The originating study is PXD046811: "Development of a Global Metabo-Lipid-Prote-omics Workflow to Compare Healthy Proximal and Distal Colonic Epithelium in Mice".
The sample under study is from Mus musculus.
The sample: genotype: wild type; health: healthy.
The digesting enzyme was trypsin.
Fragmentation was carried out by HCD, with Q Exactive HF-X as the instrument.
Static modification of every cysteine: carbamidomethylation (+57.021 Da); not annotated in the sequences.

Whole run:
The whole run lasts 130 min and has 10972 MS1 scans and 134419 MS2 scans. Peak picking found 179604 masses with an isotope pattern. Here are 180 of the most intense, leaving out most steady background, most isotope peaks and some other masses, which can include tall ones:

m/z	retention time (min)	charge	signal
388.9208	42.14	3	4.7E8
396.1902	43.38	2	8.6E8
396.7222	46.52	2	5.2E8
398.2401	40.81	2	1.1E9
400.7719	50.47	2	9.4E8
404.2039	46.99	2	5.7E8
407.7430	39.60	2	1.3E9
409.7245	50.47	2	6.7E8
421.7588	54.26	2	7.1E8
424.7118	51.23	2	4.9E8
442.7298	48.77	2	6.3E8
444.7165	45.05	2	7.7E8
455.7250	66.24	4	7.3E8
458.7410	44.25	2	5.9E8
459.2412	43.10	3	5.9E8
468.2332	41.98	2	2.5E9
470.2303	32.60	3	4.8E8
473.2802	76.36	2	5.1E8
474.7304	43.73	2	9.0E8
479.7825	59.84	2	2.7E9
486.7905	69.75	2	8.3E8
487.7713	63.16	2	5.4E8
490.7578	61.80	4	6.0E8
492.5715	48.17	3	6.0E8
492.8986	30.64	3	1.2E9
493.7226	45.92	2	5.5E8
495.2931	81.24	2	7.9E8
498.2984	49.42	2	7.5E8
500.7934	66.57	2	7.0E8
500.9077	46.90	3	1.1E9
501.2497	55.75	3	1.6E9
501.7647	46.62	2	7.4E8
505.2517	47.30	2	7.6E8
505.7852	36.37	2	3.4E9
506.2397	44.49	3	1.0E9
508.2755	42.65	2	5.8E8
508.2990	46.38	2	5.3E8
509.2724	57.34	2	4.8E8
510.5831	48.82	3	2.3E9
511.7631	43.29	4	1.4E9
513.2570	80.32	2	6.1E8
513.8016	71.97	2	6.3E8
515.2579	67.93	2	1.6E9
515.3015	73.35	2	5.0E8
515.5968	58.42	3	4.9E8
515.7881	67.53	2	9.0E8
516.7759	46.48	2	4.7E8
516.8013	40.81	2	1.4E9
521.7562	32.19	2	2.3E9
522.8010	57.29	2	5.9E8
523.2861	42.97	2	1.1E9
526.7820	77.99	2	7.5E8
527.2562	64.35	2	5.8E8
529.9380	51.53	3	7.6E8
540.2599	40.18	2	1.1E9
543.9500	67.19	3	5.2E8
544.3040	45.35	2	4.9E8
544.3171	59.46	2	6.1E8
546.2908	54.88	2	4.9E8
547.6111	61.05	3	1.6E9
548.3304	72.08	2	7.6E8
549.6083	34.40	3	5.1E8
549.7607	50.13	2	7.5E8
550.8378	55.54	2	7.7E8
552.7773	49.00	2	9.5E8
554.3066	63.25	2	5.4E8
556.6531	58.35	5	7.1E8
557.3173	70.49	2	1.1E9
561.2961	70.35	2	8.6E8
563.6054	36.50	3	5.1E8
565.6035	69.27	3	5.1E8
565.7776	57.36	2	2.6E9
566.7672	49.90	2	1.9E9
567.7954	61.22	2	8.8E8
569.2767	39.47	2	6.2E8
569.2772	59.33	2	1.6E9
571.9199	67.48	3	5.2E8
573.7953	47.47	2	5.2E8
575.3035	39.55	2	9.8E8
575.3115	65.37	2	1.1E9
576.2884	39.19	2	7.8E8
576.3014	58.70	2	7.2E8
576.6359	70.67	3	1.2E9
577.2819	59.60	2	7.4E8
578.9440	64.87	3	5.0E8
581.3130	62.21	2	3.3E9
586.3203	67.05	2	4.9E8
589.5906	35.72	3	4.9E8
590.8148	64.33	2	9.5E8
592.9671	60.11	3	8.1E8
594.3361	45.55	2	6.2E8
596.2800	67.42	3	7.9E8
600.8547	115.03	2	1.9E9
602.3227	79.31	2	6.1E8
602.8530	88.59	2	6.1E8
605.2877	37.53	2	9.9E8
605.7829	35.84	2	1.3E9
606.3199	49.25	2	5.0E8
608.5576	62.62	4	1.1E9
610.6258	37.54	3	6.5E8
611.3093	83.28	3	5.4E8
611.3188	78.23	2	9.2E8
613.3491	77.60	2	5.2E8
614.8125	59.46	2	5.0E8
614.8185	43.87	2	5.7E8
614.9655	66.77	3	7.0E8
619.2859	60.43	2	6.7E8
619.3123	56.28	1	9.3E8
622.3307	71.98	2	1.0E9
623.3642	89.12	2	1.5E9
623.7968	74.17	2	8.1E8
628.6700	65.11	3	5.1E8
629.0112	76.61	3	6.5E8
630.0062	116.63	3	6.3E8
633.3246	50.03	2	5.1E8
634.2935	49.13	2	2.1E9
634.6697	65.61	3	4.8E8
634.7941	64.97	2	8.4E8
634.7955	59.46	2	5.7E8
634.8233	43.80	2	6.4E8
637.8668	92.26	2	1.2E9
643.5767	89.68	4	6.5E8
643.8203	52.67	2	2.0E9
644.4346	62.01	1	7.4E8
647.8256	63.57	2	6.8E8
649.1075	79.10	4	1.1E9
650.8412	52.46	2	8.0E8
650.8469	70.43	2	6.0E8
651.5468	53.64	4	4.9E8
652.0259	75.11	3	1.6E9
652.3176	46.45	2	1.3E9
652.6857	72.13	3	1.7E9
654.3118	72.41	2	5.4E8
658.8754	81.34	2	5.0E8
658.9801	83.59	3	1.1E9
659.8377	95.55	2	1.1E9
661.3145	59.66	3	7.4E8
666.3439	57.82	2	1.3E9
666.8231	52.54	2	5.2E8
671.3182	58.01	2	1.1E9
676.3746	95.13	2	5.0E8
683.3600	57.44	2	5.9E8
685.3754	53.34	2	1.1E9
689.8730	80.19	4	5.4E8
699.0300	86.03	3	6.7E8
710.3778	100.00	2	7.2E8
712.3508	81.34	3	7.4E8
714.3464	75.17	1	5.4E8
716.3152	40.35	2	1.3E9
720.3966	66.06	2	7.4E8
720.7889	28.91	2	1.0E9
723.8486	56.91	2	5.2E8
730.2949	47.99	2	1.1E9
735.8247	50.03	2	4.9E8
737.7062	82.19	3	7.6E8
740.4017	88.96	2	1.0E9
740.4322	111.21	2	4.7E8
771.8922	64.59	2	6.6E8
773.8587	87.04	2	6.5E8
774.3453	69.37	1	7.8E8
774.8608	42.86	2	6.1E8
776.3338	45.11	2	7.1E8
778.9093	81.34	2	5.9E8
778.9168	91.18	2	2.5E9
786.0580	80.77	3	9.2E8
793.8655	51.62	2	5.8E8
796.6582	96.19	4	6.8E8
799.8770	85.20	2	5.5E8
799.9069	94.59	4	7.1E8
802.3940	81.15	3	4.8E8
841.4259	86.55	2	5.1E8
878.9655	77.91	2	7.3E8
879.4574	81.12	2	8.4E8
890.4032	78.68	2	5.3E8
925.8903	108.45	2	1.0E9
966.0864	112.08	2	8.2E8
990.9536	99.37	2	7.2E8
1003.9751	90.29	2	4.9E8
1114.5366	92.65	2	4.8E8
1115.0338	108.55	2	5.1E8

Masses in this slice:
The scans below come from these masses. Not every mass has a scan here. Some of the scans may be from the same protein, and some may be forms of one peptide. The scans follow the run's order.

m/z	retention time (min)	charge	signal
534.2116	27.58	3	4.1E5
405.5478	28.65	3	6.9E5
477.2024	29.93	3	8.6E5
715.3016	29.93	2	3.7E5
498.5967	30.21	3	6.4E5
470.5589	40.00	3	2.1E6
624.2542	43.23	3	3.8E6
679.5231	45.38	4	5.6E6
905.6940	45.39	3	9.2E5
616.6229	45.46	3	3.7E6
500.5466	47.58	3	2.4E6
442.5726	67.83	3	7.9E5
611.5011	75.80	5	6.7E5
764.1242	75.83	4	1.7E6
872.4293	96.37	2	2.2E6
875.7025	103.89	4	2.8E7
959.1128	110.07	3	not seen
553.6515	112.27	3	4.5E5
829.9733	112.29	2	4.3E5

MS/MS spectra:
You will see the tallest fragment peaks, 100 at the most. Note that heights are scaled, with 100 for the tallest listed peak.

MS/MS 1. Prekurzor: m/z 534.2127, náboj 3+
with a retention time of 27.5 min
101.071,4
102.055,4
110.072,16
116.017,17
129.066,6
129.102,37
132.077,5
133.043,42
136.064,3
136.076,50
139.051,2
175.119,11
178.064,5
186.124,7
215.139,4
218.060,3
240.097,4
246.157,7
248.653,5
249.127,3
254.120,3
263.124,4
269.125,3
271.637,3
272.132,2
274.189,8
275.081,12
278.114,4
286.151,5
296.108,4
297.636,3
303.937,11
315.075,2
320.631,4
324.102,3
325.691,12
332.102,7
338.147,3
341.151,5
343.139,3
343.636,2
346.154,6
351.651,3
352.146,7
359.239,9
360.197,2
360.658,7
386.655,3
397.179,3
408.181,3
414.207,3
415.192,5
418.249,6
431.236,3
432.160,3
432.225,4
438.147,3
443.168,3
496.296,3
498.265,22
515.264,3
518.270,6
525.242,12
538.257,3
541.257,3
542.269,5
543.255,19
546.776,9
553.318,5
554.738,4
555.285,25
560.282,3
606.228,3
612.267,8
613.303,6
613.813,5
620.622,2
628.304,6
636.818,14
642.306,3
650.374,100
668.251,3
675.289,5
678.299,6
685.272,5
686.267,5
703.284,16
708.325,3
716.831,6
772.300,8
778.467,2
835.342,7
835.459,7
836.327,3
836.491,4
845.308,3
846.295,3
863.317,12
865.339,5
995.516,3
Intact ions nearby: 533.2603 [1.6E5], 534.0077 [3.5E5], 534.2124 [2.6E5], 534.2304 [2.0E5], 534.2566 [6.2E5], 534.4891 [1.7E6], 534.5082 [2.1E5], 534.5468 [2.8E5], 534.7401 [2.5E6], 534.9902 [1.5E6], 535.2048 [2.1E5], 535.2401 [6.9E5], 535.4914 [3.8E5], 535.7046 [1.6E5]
What it could be:
- EREQCCYNCGKP (very weak, 35%)
Annotation: 101.071 (Imm-Q), 102.055 (a1), 133.043 (Imm-C(cam)), 136.076 (Imm-Y), 263.124 (b4-H2O 2+), 269.125 (b2-NH3), 272.132 (b4 2+), 286.151 (b2), 332.102 (int. NCG), 343.139 (b5-H2O 2+), 343.636 (b5-NH3 2+), 346.154 (int. CGK), 352.146 (b5 2+), 397.179 (b3-H2O), 415.192 (b3), 432.160 (b6 2+), 438.147 (int. CYN), 525.242 (b4-H2O), 543.255 (b4), 675.289 (a5), 685.272 (b5-H2O), 686.267 (b5-NH3), 703.284 (b5), 845.308 (b6-H2O), 846.295 (b6-NH3), 863.317 (b6)

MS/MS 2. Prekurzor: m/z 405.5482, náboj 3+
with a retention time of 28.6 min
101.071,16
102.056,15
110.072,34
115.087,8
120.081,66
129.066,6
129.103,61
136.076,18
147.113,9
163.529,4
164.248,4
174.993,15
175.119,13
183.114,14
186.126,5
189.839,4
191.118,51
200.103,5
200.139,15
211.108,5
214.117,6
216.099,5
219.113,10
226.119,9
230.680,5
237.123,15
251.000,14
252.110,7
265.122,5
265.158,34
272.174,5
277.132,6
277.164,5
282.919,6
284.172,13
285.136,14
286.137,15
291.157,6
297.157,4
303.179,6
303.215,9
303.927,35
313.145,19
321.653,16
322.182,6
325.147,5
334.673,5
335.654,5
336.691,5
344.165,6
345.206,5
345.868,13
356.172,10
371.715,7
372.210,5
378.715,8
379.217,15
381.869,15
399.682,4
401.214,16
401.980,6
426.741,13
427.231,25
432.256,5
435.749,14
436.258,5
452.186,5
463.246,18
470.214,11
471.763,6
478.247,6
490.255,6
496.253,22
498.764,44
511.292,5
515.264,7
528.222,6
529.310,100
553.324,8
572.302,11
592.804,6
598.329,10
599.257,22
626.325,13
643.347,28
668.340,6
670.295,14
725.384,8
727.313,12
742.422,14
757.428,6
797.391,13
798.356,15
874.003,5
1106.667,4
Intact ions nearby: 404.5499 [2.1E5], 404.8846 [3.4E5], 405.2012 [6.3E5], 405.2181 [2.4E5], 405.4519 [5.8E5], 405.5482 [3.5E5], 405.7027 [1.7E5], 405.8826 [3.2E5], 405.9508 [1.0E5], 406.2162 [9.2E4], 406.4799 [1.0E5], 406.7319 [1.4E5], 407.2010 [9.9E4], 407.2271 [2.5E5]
What it could be:
- AFAKEDHLQR (very strong, 99%)
Annotation: 101.071 (Imm-Q), 102.056 (Imm-E), 110.072 (Imm-H), 120.081 (Imm-F), 175.119 (y1), 191.118 (a2), 219.113 (b2), 277.164 (y4 2+), 303.179 (y2), 334.673 (y5 2+), 381.869 (y9 3+), 401.214 (b4-NH3), 463.246 (y7 2+), 490.255 (y8-NH3 2+), 498.764 (y8 2+), 553.324 (y4), 572.302 (y9 2+), 668.340 (y5), 797.391 (y6)

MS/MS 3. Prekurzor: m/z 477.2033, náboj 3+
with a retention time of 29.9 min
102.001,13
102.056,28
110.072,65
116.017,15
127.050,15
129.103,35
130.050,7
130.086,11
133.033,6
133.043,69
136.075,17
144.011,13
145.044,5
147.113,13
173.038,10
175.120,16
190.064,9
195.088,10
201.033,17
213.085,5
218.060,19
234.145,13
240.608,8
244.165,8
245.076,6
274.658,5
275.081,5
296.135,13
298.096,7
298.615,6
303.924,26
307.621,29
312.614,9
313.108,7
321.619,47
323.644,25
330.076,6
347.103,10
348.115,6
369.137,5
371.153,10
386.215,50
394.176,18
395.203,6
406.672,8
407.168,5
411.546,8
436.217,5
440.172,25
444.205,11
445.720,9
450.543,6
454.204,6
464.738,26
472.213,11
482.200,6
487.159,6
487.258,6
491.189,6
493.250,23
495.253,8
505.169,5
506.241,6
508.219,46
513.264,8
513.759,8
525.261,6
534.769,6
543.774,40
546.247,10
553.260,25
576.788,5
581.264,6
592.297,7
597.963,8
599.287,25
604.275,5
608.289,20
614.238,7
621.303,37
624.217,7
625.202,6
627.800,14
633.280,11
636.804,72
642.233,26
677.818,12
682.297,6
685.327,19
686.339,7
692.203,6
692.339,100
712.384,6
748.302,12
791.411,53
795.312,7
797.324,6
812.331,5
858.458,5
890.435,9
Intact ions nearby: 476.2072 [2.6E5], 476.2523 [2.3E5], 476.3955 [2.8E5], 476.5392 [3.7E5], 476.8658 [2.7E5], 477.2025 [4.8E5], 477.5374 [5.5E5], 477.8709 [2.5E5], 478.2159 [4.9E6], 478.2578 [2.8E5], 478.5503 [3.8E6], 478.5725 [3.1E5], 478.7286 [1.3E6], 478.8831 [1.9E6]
What it could be:
- HCAALEDSCPNR (very strong, 99%)
Annotation: 102.056 (Imm-E), 110.072 (Imm-H), 133.043 (Imm-C(cam)), 175.120 (y1), 298.096 (b2), 369.137 (b3), 386.215 (y3), 440.172 (b4), 525.261 (a5), 546.247 (y4), 553.260 (b5), 633.280 (y5), 682.297 (b6), 748.302 (y6), 797.324 (b7)

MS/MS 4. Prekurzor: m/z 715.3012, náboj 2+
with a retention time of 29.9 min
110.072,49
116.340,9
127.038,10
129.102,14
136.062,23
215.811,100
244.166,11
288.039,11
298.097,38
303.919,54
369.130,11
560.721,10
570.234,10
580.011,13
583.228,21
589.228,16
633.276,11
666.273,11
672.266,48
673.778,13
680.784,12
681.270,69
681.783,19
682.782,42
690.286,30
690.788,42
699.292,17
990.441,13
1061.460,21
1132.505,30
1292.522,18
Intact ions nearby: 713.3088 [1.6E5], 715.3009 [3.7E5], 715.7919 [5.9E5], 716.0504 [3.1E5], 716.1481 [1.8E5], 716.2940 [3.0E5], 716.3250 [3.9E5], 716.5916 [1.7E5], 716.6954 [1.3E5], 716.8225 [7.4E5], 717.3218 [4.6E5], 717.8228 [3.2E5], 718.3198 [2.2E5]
Same neutral mass as scan 3, in a different charge state and at about the same time. Recurring here: that scan's b2, b3 and y5.
What it could be:
- HCAALEDSCPNR (strong, 90%)
Annotation: 110.072 (Imm-H), 298.097 (b2), 369.130 (b3), 633.276 (y5), 990.441 (y8), 1061.460 (y9), 1132.505 (y10), 1292.522 (y11)

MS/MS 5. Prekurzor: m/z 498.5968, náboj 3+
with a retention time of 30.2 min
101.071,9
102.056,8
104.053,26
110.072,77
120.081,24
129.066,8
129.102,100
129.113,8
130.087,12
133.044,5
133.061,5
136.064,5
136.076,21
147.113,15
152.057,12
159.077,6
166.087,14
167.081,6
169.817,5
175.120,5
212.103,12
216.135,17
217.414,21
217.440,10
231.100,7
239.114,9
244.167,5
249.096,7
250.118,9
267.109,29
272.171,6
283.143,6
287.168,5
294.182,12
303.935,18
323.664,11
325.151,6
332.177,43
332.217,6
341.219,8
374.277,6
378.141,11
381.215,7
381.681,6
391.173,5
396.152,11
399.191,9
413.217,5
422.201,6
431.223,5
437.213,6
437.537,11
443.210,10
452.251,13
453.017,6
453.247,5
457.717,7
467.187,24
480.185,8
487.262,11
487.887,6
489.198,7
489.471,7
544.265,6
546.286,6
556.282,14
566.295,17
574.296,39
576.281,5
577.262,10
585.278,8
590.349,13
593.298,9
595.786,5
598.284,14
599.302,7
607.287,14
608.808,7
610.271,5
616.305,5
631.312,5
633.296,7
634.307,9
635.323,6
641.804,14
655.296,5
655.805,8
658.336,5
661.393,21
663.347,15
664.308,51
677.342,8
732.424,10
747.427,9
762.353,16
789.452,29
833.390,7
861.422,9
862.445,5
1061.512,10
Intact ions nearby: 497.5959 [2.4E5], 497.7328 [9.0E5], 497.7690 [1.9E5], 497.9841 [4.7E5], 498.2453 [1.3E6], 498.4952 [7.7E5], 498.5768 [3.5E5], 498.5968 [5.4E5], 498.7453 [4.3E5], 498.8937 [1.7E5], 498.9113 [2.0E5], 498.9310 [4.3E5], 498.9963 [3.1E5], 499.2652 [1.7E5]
What it could be:
- RSSVGSMGAATDVKK (very strong, 99%)
Annotation: 104.053 (Imm-M), 129.102 (y1-H2O), 129.113 (a1), 130.087 (y1-NH3), 147.113 (y1), 166.087 (b3 2+), 287.168 (y5-NH3 2+), 374.277 (y3), 381.681 (b8 2+), 413.217 (b4-NH3), 487.262 (b5), 556.282 (b6-H2O), 574.296 (b6), 590.349 (y5), 661.393 (y6), 732.424 (y7), 762.353 (b8), 789.452 (y8), 833.390 (b9)

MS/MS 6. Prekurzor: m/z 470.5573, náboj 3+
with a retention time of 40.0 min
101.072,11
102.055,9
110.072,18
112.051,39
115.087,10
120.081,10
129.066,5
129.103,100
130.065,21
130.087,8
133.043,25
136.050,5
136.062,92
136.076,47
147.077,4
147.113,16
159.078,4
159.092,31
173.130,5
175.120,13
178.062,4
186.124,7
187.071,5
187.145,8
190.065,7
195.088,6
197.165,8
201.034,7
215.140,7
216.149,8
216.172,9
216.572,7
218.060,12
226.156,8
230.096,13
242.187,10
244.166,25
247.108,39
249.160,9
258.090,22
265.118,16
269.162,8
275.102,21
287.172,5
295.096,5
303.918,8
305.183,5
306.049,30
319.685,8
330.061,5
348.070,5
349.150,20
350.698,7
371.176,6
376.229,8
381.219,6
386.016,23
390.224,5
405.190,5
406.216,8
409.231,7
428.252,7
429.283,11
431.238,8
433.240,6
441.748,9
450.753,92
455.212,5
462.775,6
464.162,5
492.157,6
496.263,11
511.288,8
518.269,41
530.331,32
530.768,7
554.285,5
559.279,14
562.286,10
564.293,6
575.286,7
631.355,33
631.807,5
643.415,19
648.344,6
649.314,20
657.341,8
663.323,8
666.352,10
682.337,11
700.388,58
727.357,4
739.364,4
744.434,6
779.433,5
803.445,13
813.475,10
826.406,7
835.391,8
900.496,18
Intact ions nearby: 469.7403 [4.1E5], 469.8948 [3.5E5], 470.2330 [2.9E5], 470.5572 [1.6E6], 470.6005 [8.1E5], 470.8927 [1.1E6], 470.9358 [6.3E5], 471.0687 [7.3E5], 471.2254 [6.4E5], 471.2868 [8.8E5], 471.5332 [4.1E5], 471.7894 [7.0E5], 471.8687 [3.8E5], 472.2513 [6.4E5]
What it could be:
- EYGCPCITGKPK (very strong, 99%)
Annotation: 102.055 (a1), 129.103 (y1-H2O), 130.087 (y1-NH3), 133.043 (Imm-C(cam)), 136.076 (Imm-Y), 147.113 (y1), 226.156 (y2-H2O), 244.166 (y2), 265.118 (a2), 269.162 (int. TGK-H2O), 275.102 (b2-H2O), 287.172 (int. TGK), 371.176 (int. PCI), 429.283 (y4), 441.748 (y8-H2O 2+), 450.753 (y8 2+), 492.157 (b4-H2O), 530.331 (y5), 530.768 (y9 2+), 559.279 (y10 2+), 631.807 (y11-H2O 2+), 643.415 (y6), 657.341 (int. PCITGK), 803.445 (y7), 900.496 (y8)
Further peaks fit a co-eluting peptide: KLGEM(ox)WSEQSAK (3+), giving 242.187 (b2), 305.183 (y3), 428.252 (b4), 433.240 (y4), 562.286 (y5), 575.286 (b5), 649.314 (y6), 835.391 (y7)

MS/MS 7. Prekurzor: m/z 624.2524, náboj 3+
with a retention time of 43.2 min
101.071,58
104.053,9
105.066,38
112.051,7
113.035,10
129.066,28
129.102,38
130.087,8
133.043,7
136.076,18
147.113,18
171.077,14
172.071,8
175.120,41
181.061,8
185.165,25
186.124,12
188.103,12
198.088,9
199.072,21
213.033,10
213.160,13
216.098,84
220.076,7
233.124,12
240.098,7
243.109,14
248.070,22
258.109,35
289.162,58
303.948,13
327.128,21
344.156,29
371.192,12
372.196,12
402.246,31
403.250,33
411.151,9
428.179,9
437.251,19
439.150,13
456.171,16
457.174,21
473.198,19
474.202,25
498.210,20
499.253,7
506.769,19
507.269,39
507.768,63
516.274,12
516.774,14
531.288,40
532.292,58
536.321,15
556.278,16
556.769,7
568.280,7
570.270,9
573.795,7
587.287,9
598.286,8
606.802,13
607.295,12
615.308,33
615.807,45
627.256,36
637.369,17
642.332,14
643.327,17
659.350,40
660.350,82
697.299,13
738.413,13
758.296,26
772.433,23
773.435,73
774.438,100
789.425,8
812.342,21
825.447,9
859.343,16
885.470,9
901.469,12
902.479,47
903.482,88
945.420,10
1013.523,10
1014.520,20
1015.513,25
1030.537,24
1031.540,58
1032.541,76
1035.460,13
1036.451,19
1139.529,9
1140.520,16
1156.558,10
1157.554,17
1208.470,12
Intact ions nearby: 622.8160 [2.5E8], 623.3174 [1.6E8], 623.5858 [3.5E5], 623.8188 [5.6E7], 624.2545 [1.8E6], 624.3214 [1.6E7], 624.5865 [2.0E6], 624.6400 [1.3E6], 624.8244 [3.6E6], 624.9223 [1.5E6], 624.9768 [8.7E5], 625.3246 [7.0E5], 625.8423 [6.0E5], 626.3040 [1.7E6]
What it could be:
- SCTEGKGEYTMEYCR (strong, 90%)
Annotation: 104.053 (Imm-M), 133.043 (Imm-C(cam)), 136.076 (Imm-Y), 175.120 (y1), 220.076 (a2), 248.070 (b2), 498.210 (y3), 627.256 (y4), 697.299 (y11 2+), 758.296 (y5), 812.342 (y13 2+), 859.343 (y6), 1208.470 (y9)

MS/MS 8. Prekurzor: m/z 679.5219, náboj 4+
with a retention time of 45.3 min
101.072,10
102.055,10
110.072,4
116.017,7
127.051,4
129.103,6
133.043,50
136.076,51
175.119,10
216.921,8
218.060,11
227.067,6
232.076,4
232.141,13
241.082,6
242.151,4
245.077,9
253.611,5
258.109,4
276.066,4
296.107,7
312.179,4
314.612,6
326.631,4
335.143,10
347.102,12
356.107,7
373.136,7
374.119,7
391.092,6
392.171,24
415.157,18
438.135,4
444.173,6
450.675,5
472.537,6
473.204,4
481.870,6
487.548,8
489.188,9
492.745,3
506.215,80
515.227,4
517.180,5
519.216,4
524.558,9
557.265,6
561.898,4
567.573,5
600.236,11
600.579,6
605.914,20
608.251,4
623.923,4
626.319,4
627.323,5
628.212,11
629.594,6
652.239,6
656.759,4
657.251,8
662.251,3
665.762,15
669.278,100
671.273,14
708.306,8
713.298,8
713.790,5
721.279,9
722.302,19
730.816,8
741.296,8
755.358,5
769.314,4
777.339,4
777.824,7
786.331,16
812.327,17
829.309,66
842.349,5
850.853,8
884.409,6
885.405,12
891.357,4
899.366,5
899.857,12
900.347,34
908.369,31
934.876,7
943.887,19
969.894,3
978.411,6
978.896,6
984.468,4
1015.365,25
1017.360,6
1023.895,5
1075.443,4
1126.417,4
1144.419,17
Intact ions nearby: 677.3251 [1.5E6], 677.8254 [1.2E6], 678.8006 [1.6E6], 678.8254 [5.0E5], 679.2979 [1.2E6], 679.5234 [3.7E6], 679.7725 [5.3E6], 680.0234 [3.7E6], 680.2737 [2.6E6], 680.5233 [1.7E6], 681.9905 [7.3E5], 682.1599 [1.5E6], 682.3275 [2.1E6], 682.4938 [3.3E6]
What it could be:
- CGESGHLAKDCDLQEDACYNCGR (very strong, 99%)
Annotation: 101.072 (Imm-Q), 102.055 (Imm-E), 110.072 (Imm-H), 133.043 (a1), 136.076 (Imm-Y), 175.119 (y1), 218.060 (b2), 227.067 (int. ED-H2O), 232.076 (int. AC), 232.141 (y2), 242.151 (int. LQ), 245.077 (int. ED), 253.611 (y4 2+), 258.109 (int. QE), 276.066 (int. DC), 314.612 (b6 2+), 326.631 (y5-NH3 2+), 335.143 (y5 2+), 347.102 (b3), 373.136 (int. QED), 391.092 (int. DCD), 392.171 (y3), 415.157 (y6 2+), 444.173 (b12 3+), 450.675 (y7 2+), 481.870 (b13 3+), 489.188 (y4-NH3), 506.215 (y4), 524.558 (b14 3+), 567.573 (b15 3+), 605.914 (b16 3+), 608.251 (b11 2+), 628.212 (b6), 629.594 (b17 3+), 656.759 (b12-H2O 2+), 657.251 (b12-NH3 2+), 665.762 (b12 2+), 669.278 (y5), 713.298 (b13-H2O 2+), 713.790 (b13-NH3 2+), 722.302 (b13 2+), 741.296 (b7), 777.824 (b14-NH3 2+), 786.331 (b14 2+), 829.309 (y6), 842.349 (b15-NH3 2+), 850.853 (b15 2+), 899.366 (b16-H2O 2+), 899.857 (b16-NH3 2+), 900.347 (y7), 908.369 (b16 2+), 934.876 (b17-H2O 2+), 943.887 (b17 2+), 1015.365 (y8), 1023.895 (b18 2+), 1144.419 (y9)

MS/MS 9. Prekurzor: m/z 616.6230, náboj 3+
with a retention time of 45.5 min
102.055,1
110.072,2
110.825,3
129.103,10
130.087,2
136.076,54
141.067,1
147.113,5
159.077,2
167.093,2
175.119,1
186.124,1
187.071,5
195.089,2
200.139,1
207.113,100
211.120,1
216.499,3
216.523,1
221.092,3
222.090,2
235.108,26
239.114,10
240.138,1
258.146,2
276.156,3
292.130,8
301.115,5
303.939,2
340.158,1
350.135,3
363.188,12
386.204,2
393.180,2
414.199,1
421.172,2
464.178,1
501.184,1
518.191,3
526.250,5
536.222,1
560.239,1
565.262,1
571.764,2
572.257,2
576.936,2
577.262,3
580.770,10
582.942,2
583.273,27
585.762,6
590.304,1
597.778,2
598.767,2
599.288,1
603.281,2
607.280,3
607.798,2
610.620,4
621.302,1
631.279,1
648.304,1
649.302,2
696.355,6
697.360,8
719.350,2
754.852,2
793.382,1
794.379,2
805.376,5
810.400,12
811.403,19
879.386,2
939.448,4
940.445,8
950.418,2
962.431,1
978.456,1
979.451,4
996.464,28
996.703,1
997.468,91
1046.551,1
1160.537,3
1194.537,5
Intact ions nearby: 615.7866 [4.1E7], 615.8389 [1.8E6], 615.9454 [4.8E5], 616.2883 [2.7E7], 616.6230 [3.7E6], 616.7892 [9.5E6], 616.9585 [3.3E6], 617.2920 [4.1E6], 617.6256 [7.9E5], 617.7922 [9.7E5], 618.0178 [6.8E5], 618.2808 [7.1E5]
What it could be:
- THTGEKPFACEVCGVR (strong, 90%)
Annotation: 102.055 (Imm-E), 110.072 (Imm-H), 175.119 (y1), 211.120 (a2), 239.114 (b2), 340.158 (b3), 565.262 (b10 2+), 582.942 (y15 3+), 590.304 (y5), 597.778 (y10 2+), 610.620 (p-H2O 3+), 719.350 (y6), 754.852 (y13 2+), 805.376 (y14 2+), 879.386 (y7), 950.418 (y8), 1194.537 (y10)
Further peaks fit a co-eluting peptide: AYGENIGYSEK (2+), giving 147.113 (y1), 235.108 (b2), 276.156 (y2), 292.130 (b3), 363.188 (y3), 421.172 (b4), 526.250 (y4), 583.273 (y5), 696.355 (y6), 810.400 (y7), 939.448 (y8), 996.464 (y9)

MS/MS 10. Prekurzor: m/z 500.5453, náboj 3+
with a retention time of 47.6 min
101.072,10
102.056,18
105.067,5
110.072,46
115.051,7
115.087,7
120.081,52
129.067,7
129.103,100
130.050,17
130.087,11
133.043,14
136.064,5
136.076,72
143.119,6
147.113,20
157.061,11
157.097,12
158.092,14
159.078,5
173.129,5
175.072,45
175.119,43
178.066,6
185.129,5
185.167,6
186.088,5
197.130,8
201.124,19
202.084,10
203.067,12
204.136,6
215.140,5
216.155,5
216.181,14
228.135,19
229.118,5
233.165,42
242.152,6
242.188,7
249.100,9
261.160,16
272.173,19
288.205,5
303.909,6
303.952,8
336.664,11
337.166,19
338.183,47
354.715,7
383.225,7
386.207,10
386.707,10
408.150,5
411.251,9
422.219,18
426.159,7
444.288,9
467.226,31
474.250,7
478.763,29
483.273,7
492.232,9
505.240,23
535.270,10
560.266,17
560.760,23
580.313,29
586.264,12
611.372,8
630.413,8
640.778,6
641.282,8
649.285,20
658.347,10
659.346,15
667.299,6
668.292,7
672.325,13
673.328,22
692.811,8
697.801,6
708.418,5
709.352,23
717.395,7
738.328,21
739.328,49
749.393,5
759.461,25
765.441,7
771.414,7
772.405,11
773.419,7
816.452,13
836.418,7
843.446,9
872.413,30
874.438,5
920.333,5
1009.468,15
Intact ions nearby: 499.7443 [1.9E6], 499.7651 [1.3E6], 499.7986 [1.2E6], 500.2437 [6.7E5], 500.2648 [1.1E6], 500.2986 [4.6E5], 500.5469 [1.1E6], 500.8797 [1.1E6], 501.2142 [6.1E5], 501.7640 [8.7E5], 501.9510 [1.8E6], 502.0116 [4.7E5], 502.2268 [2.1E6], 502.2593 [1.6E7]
What it could be:
- DSCQHYEIEYR (very strong, 99%)
Annotation: 101.072 (Imm-Q), 102.056 (Imm-E), 110.072 (Imm-H), 133.043 (Imm-C(cam)), 136.076 (Imm-Y), 158.092 (y1-NH3), 175.072 (a2), 175.119 (y1), 203.067 (b2), 338.183 (y2), 426.159 (int. CQH), 467.226 (y3), 505.240 (y7 2+), 560.266 (y8-H2O 2+), 560.760 (y8-NH3 2+), 580.313 (y4), 640.778 (y9-NH3 2+), 641.282 (y9-NH3 2+ M+1), 649.285 (y9 2+), 692.811 (y10 2+), 709.352 (y5), 872.413 (y6), 920.333 (b7), 1009.468 (y7)

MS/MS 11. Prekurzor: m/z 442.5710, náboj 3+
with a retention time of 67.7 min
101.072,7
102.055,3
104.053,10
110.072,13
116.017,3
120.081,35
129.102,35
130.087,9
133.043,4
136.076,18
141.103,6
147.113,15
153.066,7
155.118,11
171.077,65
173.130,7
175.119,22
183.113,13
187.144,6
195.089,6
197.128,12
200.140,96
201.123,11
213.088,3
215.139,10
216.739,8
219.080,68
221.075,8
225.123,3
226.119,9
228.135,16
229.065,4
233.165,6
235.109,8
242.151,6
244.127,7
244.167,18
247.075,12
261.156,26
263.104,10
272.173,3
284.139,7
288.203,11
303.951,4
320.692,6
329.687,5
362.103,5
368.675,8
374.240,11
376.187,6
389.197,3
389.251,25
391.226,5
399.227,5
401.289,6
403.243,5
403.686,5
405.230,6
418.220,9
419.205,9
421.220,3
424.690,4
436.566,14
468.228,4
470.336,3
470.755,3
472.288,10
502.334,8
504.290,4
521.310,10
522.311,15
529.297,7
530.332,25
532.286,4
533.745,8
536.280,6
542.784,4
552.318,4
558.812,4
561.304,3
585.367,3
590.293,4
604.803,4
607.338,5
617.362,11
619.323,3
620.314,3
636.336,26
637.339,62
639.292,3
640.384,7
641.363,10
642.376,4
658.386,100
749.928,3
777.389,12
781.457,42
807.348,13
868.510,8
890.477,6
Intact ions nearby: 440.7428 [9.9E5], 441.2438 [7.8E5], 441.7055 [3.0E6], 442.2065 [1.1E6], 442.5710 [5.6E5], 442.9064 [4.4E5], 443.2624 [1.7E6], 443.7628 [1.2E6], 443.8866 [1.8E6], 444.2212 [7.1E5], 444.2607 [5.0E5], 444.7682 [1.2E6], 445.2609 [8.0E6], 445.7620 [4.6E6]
What it could be:
- QLGHLCDLTIR (strong, 90%)
Annotation: 101.072 (a1), 110.072 (Imm-H), 133.043 (Imm-C(cam)), 175.119 (y1), 225.123 (b2-NH3), 242.151 (b2), 288.203 (y2), 389.197 (y6 2+), 389.251 (y3), 403.686 (b7-H2O 2+), 418.220 (b4-H2O), 419.205 (b4-NH3), 436.566 (p-H2O 3+), 502.334 (y4), 532.286 (b5-NH3), 542.784 (y9 2+), 617.362 (y5), 777.389 (y6), 807.348 (b7-NH3), 890.477 (y7)
Further peaks fit a co-eluting peptide: DMDFLNK (2+), giving 147.113 (y1), 247.075 (b2), 261.156 (y2), 362.103 (b3), 374.240 (y3), 521.310 (y4), 636.336 (y5)

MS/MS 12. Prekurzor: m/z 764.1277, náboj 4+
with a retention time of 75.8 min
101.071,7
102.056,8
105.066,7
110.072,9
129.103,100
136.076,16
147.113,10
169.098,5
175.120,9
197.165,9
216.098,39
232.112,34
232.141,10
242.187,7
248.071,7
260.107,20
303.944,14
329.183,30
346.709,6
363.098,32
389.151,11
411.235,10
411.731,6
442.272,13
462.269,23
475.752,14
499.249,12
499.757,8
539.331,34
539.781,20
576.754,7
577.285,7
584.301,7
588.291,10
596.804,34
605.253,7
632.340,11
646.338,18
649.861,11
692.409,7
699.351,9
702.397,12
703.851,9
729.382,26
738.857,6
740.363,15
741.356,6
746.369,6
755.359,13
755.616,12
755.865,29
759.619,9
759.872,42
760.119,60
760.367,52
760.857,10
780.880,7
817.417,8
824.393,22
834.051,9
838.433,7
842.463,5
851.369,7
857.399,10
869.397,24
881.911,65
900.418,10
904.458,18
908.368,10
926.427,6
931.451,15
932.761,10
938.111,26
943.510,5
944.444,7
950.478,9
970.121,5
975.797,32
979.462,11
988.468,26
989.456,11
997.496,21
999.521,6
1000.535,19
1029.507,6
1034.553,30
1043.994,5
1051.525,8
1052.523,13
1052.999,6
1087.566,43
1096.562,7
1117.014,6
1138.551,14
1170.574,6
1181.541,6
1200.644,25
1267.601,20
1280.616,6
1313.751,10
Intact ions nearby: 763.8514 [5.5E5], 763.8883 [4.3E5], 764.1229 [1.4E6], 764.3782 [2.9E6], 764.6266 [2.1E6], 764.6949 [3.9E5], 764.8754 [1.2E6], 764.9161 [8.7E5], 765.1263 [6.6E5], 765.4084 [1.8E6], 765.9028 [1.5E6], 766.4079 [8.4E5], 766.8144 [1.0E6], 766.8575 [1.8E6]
What it could be:
- KLLEAHEEQNVDSYTEAVKEYDSISR (very strong, 99%)
Annotation: 101.071 (Imm-Q), 102.056 (Imm-E), 110.072 (Imm-H), 136.076 (Imm-Y), 175.120 (y1), 242.187 (b2), 346.709 (b6 2+), 411.235 (b7 2+), 462.269 (y4), 475.752 (b8 2+), 499.249 (y8 2+), 539.781 (b9 2+), 577.285 (y5), 584.301 (y10 2+), 588.291 (b10-NH3 2+), 596.804 (b10 2+), 646.338 (b11 2+), 692.409 (b6), 699.351 (y12 2+), 703.851 (b12 2+), 738.857 (b13-NH3 2+), 740.363 (y6), 759.619 (p-H2O 4+), 759.872 (p-NH3 4+), 760.119 (p-NH3 4+ M+1), 760.367 (p-NH3 4+ M+2), 780.880 (y13 2+), 824.393 (y14 2+), 857.399 (y22 3+), 869.397 (y7), 881.911 (y15 2+), 900.418 (y23 3+), 931.451 (y16 2+), 938.111 (y24 3+), 975.797 (y25 3+), 979.462 (b17 2+), 988.468 (y17 2+), 997.496 (y8), 1043.994 (y18-NH3 2+), 1096.562 (y9), 1117.014 (y19 2+), 1181.541 (y20 2+)
Further peaks fit a co-eluting peptide: SCDMPVFENSITK (2+), giving 147.113 (y1), 248.071 (b2), 363.098 (b3), 838.433 (y7), 1034.553 (y9), 1280.616 (y11)

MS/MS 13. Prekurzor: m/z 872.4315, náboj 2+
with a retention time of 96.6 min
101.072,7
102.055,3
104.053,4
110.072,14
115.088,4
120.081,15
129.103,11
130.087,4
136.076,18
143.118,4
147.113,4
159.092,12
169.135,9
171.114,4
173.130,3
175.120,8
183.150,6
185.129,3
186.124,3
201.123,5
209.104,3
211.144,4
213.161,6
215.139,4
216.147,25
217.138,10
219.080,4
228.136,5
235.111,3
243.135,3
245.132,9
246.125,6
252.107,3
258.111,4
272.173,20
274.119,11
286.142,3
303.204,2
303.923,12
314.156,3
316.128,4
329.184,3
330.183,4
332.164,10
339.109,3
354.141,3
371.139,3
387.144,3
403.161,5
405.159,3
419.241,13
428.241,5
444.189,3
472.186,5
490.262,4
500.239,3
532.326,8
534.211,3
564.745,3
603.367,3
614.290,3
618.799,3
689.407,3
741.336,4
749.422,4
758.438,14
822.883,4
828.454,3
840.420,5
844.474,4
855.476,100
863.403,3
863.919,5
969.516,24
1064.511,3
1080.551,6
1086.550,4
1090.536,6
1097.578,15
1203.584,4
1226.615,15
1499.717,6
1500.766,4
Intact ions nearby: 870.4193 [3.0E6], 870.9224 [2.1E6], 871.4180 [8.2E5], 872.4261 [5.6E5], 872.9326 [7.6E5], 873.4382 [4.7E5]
What it could be:
- LMSWEQNPPELFPR (very strong, 99%)
Annotation: 101.072 (Imm-Q), 102.055 (Imm-E), 104.053 (Imm-M), 120.081 (Imm-F), 159.092 (Imm-W), 175.120 (y1), 215.139 (int. EL-CO), 217.138 (a2), 219.080 (int. MS), 243.135 (int. EL), 245.132 (b2), 246.125 (int. SW-CO), 258.111 (int. EQ), 272.173 (y2), 274.119 (int. SW), 314.156 (b3-H2O), 316.128 (int. WE), 332.164 (b3), 403.161 (int. SWE), 405.159 (int. MSW), 419.241 (y3), 428.241 (y7 2+), 444.189 (int. WEQ), 500.239 (b4-H2O), 532.326 (y4), 855.476 (y7), 863.919 (p-NH3 2+), 969.516 (y8), 1080.551 (y9-NH3), 1097.578 (y9), 1226.615 (y10), 1499.717 (y12)

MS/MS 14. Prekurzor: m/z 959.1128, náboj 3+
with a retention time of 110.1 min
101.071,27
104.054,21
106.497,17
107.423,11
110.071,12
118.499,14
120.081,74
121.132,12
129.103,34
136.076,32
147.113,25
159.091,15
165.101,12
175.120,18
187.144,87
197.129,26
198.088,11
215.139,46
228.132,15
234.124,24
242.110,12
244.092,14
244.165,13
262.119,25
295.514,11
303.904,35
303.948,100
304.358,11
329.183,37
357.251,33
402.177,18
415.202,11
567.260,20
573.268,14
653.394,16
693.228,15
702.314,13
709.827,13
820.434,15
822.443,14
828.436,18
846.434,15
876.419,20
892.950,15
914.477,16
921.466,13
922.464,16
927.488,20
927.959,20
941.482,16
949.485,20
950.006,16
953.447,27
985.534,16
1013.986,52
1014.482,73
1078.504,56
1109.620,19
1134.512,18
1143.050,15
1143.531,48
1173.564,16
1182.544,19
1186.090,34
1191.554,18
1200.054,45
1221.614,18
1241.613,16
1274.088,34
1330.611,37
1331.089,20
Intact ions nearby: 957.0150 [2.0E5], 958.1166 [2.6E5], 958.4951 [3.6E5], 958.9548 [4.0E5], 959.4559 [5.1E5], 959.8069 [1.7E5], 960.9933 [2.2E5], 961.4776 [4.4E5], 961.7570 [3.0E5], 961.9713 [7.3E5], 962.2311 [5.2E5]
What it could be: unidentified

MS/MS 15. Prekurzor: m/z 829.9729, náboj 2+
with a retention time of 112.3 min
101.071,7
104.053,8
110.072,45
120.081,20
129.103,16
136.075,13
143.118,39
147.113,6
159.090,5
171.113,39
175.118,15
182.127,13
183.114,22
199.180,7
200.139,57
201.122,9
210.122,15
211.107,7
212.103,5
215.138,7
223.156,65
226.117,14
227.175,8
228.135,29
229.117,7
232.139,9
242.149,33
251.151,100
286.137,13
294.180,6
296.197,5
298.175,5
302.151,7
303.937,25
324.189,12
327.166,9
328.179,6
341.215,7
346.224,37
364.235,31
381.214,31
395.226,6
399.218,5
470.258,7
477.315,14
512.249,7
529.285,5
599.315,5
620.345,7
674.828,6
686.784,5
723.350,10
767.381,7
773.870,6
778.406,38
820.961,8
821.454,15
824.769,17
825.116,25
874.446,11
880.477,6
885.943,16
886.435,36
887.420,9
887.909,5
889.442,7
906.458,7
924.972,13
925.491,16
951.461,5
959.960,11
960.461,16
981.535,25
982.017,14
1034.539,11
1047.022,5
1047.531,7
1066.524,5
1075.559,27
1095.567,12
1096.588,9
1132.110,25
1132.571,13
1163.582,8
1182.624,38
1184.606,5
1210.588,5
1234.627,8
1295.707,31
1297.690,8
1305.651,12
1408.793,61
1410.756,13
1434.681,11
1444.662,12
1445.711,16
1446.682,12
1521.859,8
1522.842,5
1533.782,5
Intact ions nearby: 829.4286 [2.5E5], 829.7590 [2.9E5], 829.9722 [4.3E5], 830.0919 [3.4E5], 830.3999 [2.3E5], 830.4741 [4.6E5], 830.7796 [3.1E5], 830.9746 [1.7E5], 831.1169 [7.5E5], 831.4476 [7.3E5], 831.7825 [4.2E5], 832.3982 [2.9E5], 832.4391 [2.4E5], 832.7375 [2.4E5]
What it could be:
- HLLLSNTFLQFLGR (very strong, 99%)
Annotation: 101.071 (Imm-Q), 110.072 (Imm-H), 120.081 (Imm-F), 175.118 (y1), 223.156 (a2), 232.139 (y2), 251.151 (b2), 346.224 (b3-H2O), 364.235 (b3), 381.214 (b7-H2O 2+), 477.315 (b4), 620.345 (y5), 820.961 (p-H2O 2+), 821.454 (p-NH3 2+), 981.535 (y8), 1095.567 (y9), 1182.624 (y10), 1295.707 (y11), 1297.690 (b11-NH3), 1408.793 (y12), 1410.756 (b12-NH3), 1521.859 (y13)
Further peaks fit a co-eluting peptide: QVIGMLTTLVEAAEKQPSQATFK (3+), giving 147.113 (y1), 228.135 (b2), 294.180 (y2), 341.215 (b3), 395.226 (y3), 778.406 (y7), 906.458 (y8), 1533.782 (y14)

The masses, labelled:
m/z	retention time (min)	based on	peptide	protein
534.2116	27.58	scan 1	EREQCCYNCGKP (only a guess)	Cnbp, if the peptide is right
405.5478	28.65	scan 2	AFAKEDHLQR	Zbtb7b
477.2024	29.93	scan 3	HCAALEDSCPNR	Muc4
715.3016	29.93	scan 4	HCAALEDSCPNR	Muc4
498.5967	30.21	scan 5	RSSVGSMGAATDVKK	Baiap2l2
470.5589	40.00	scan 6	EYGCPCITGKPK	Gfm1
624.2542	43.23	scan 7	SCTEGKGEYTMEYCR	Gfm1
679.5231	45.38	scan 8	CGESGHLAKDCDLQEDACYNCGR	a variant or close relative of Cnbp
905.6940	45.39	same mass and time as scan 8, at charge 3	CGESGHLAKDCDLQEDACYNCGR	a variant or close relative of Cnbp
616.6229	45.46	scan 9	THTGEKPFACEVCGVR	Zbtb7b
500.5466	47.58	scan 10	DSCQHYEIEYR	Baiap2l2
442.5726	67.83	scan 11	QLGHLCDLTIR	Zbtb7b
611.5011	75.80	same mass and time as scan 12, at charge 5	KLLEAHEEQNVDSYTEAVKEYDSISR	Napa
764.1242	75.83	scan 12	KLLEAHEEQNVDSYTEAVKEYDSISR	Napa
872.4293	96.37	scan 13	LMSWEQNPPELFPR	Baiap2l2
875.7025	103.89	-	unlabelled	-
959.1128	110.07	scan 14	unlabelled	-
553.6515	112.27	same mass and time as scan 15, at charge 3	HLLLSNTFLQFLGR	Baiap2l2
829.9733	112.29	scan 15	HLLLSNTFLQFLGR	Baiap2l2

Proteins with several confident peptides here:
- Scans 2, 9 and 11: 3 peptides of Zinc finger and BTB domain-containing protein 7B (Zbtb7b, Q64321). These scans cover residues 29-39, 371-386 and 442-451 of its 544 residues.
- Scans 5, 10, 13 and 15: 4 peptides of BAR/IMD domain-containing adapter protein 2-like 2 (Baiap2l2, Q80Y61). These scans cover residues 117-127, 191-204 and 470-498 of its 522 residues.
- Scans 6 and 7: 2 peptides of Elongation factor G, mitochondrial (Gfm1, Q8K0D5). These scans cover residues 511-522 and 705-719 of its 751 residues.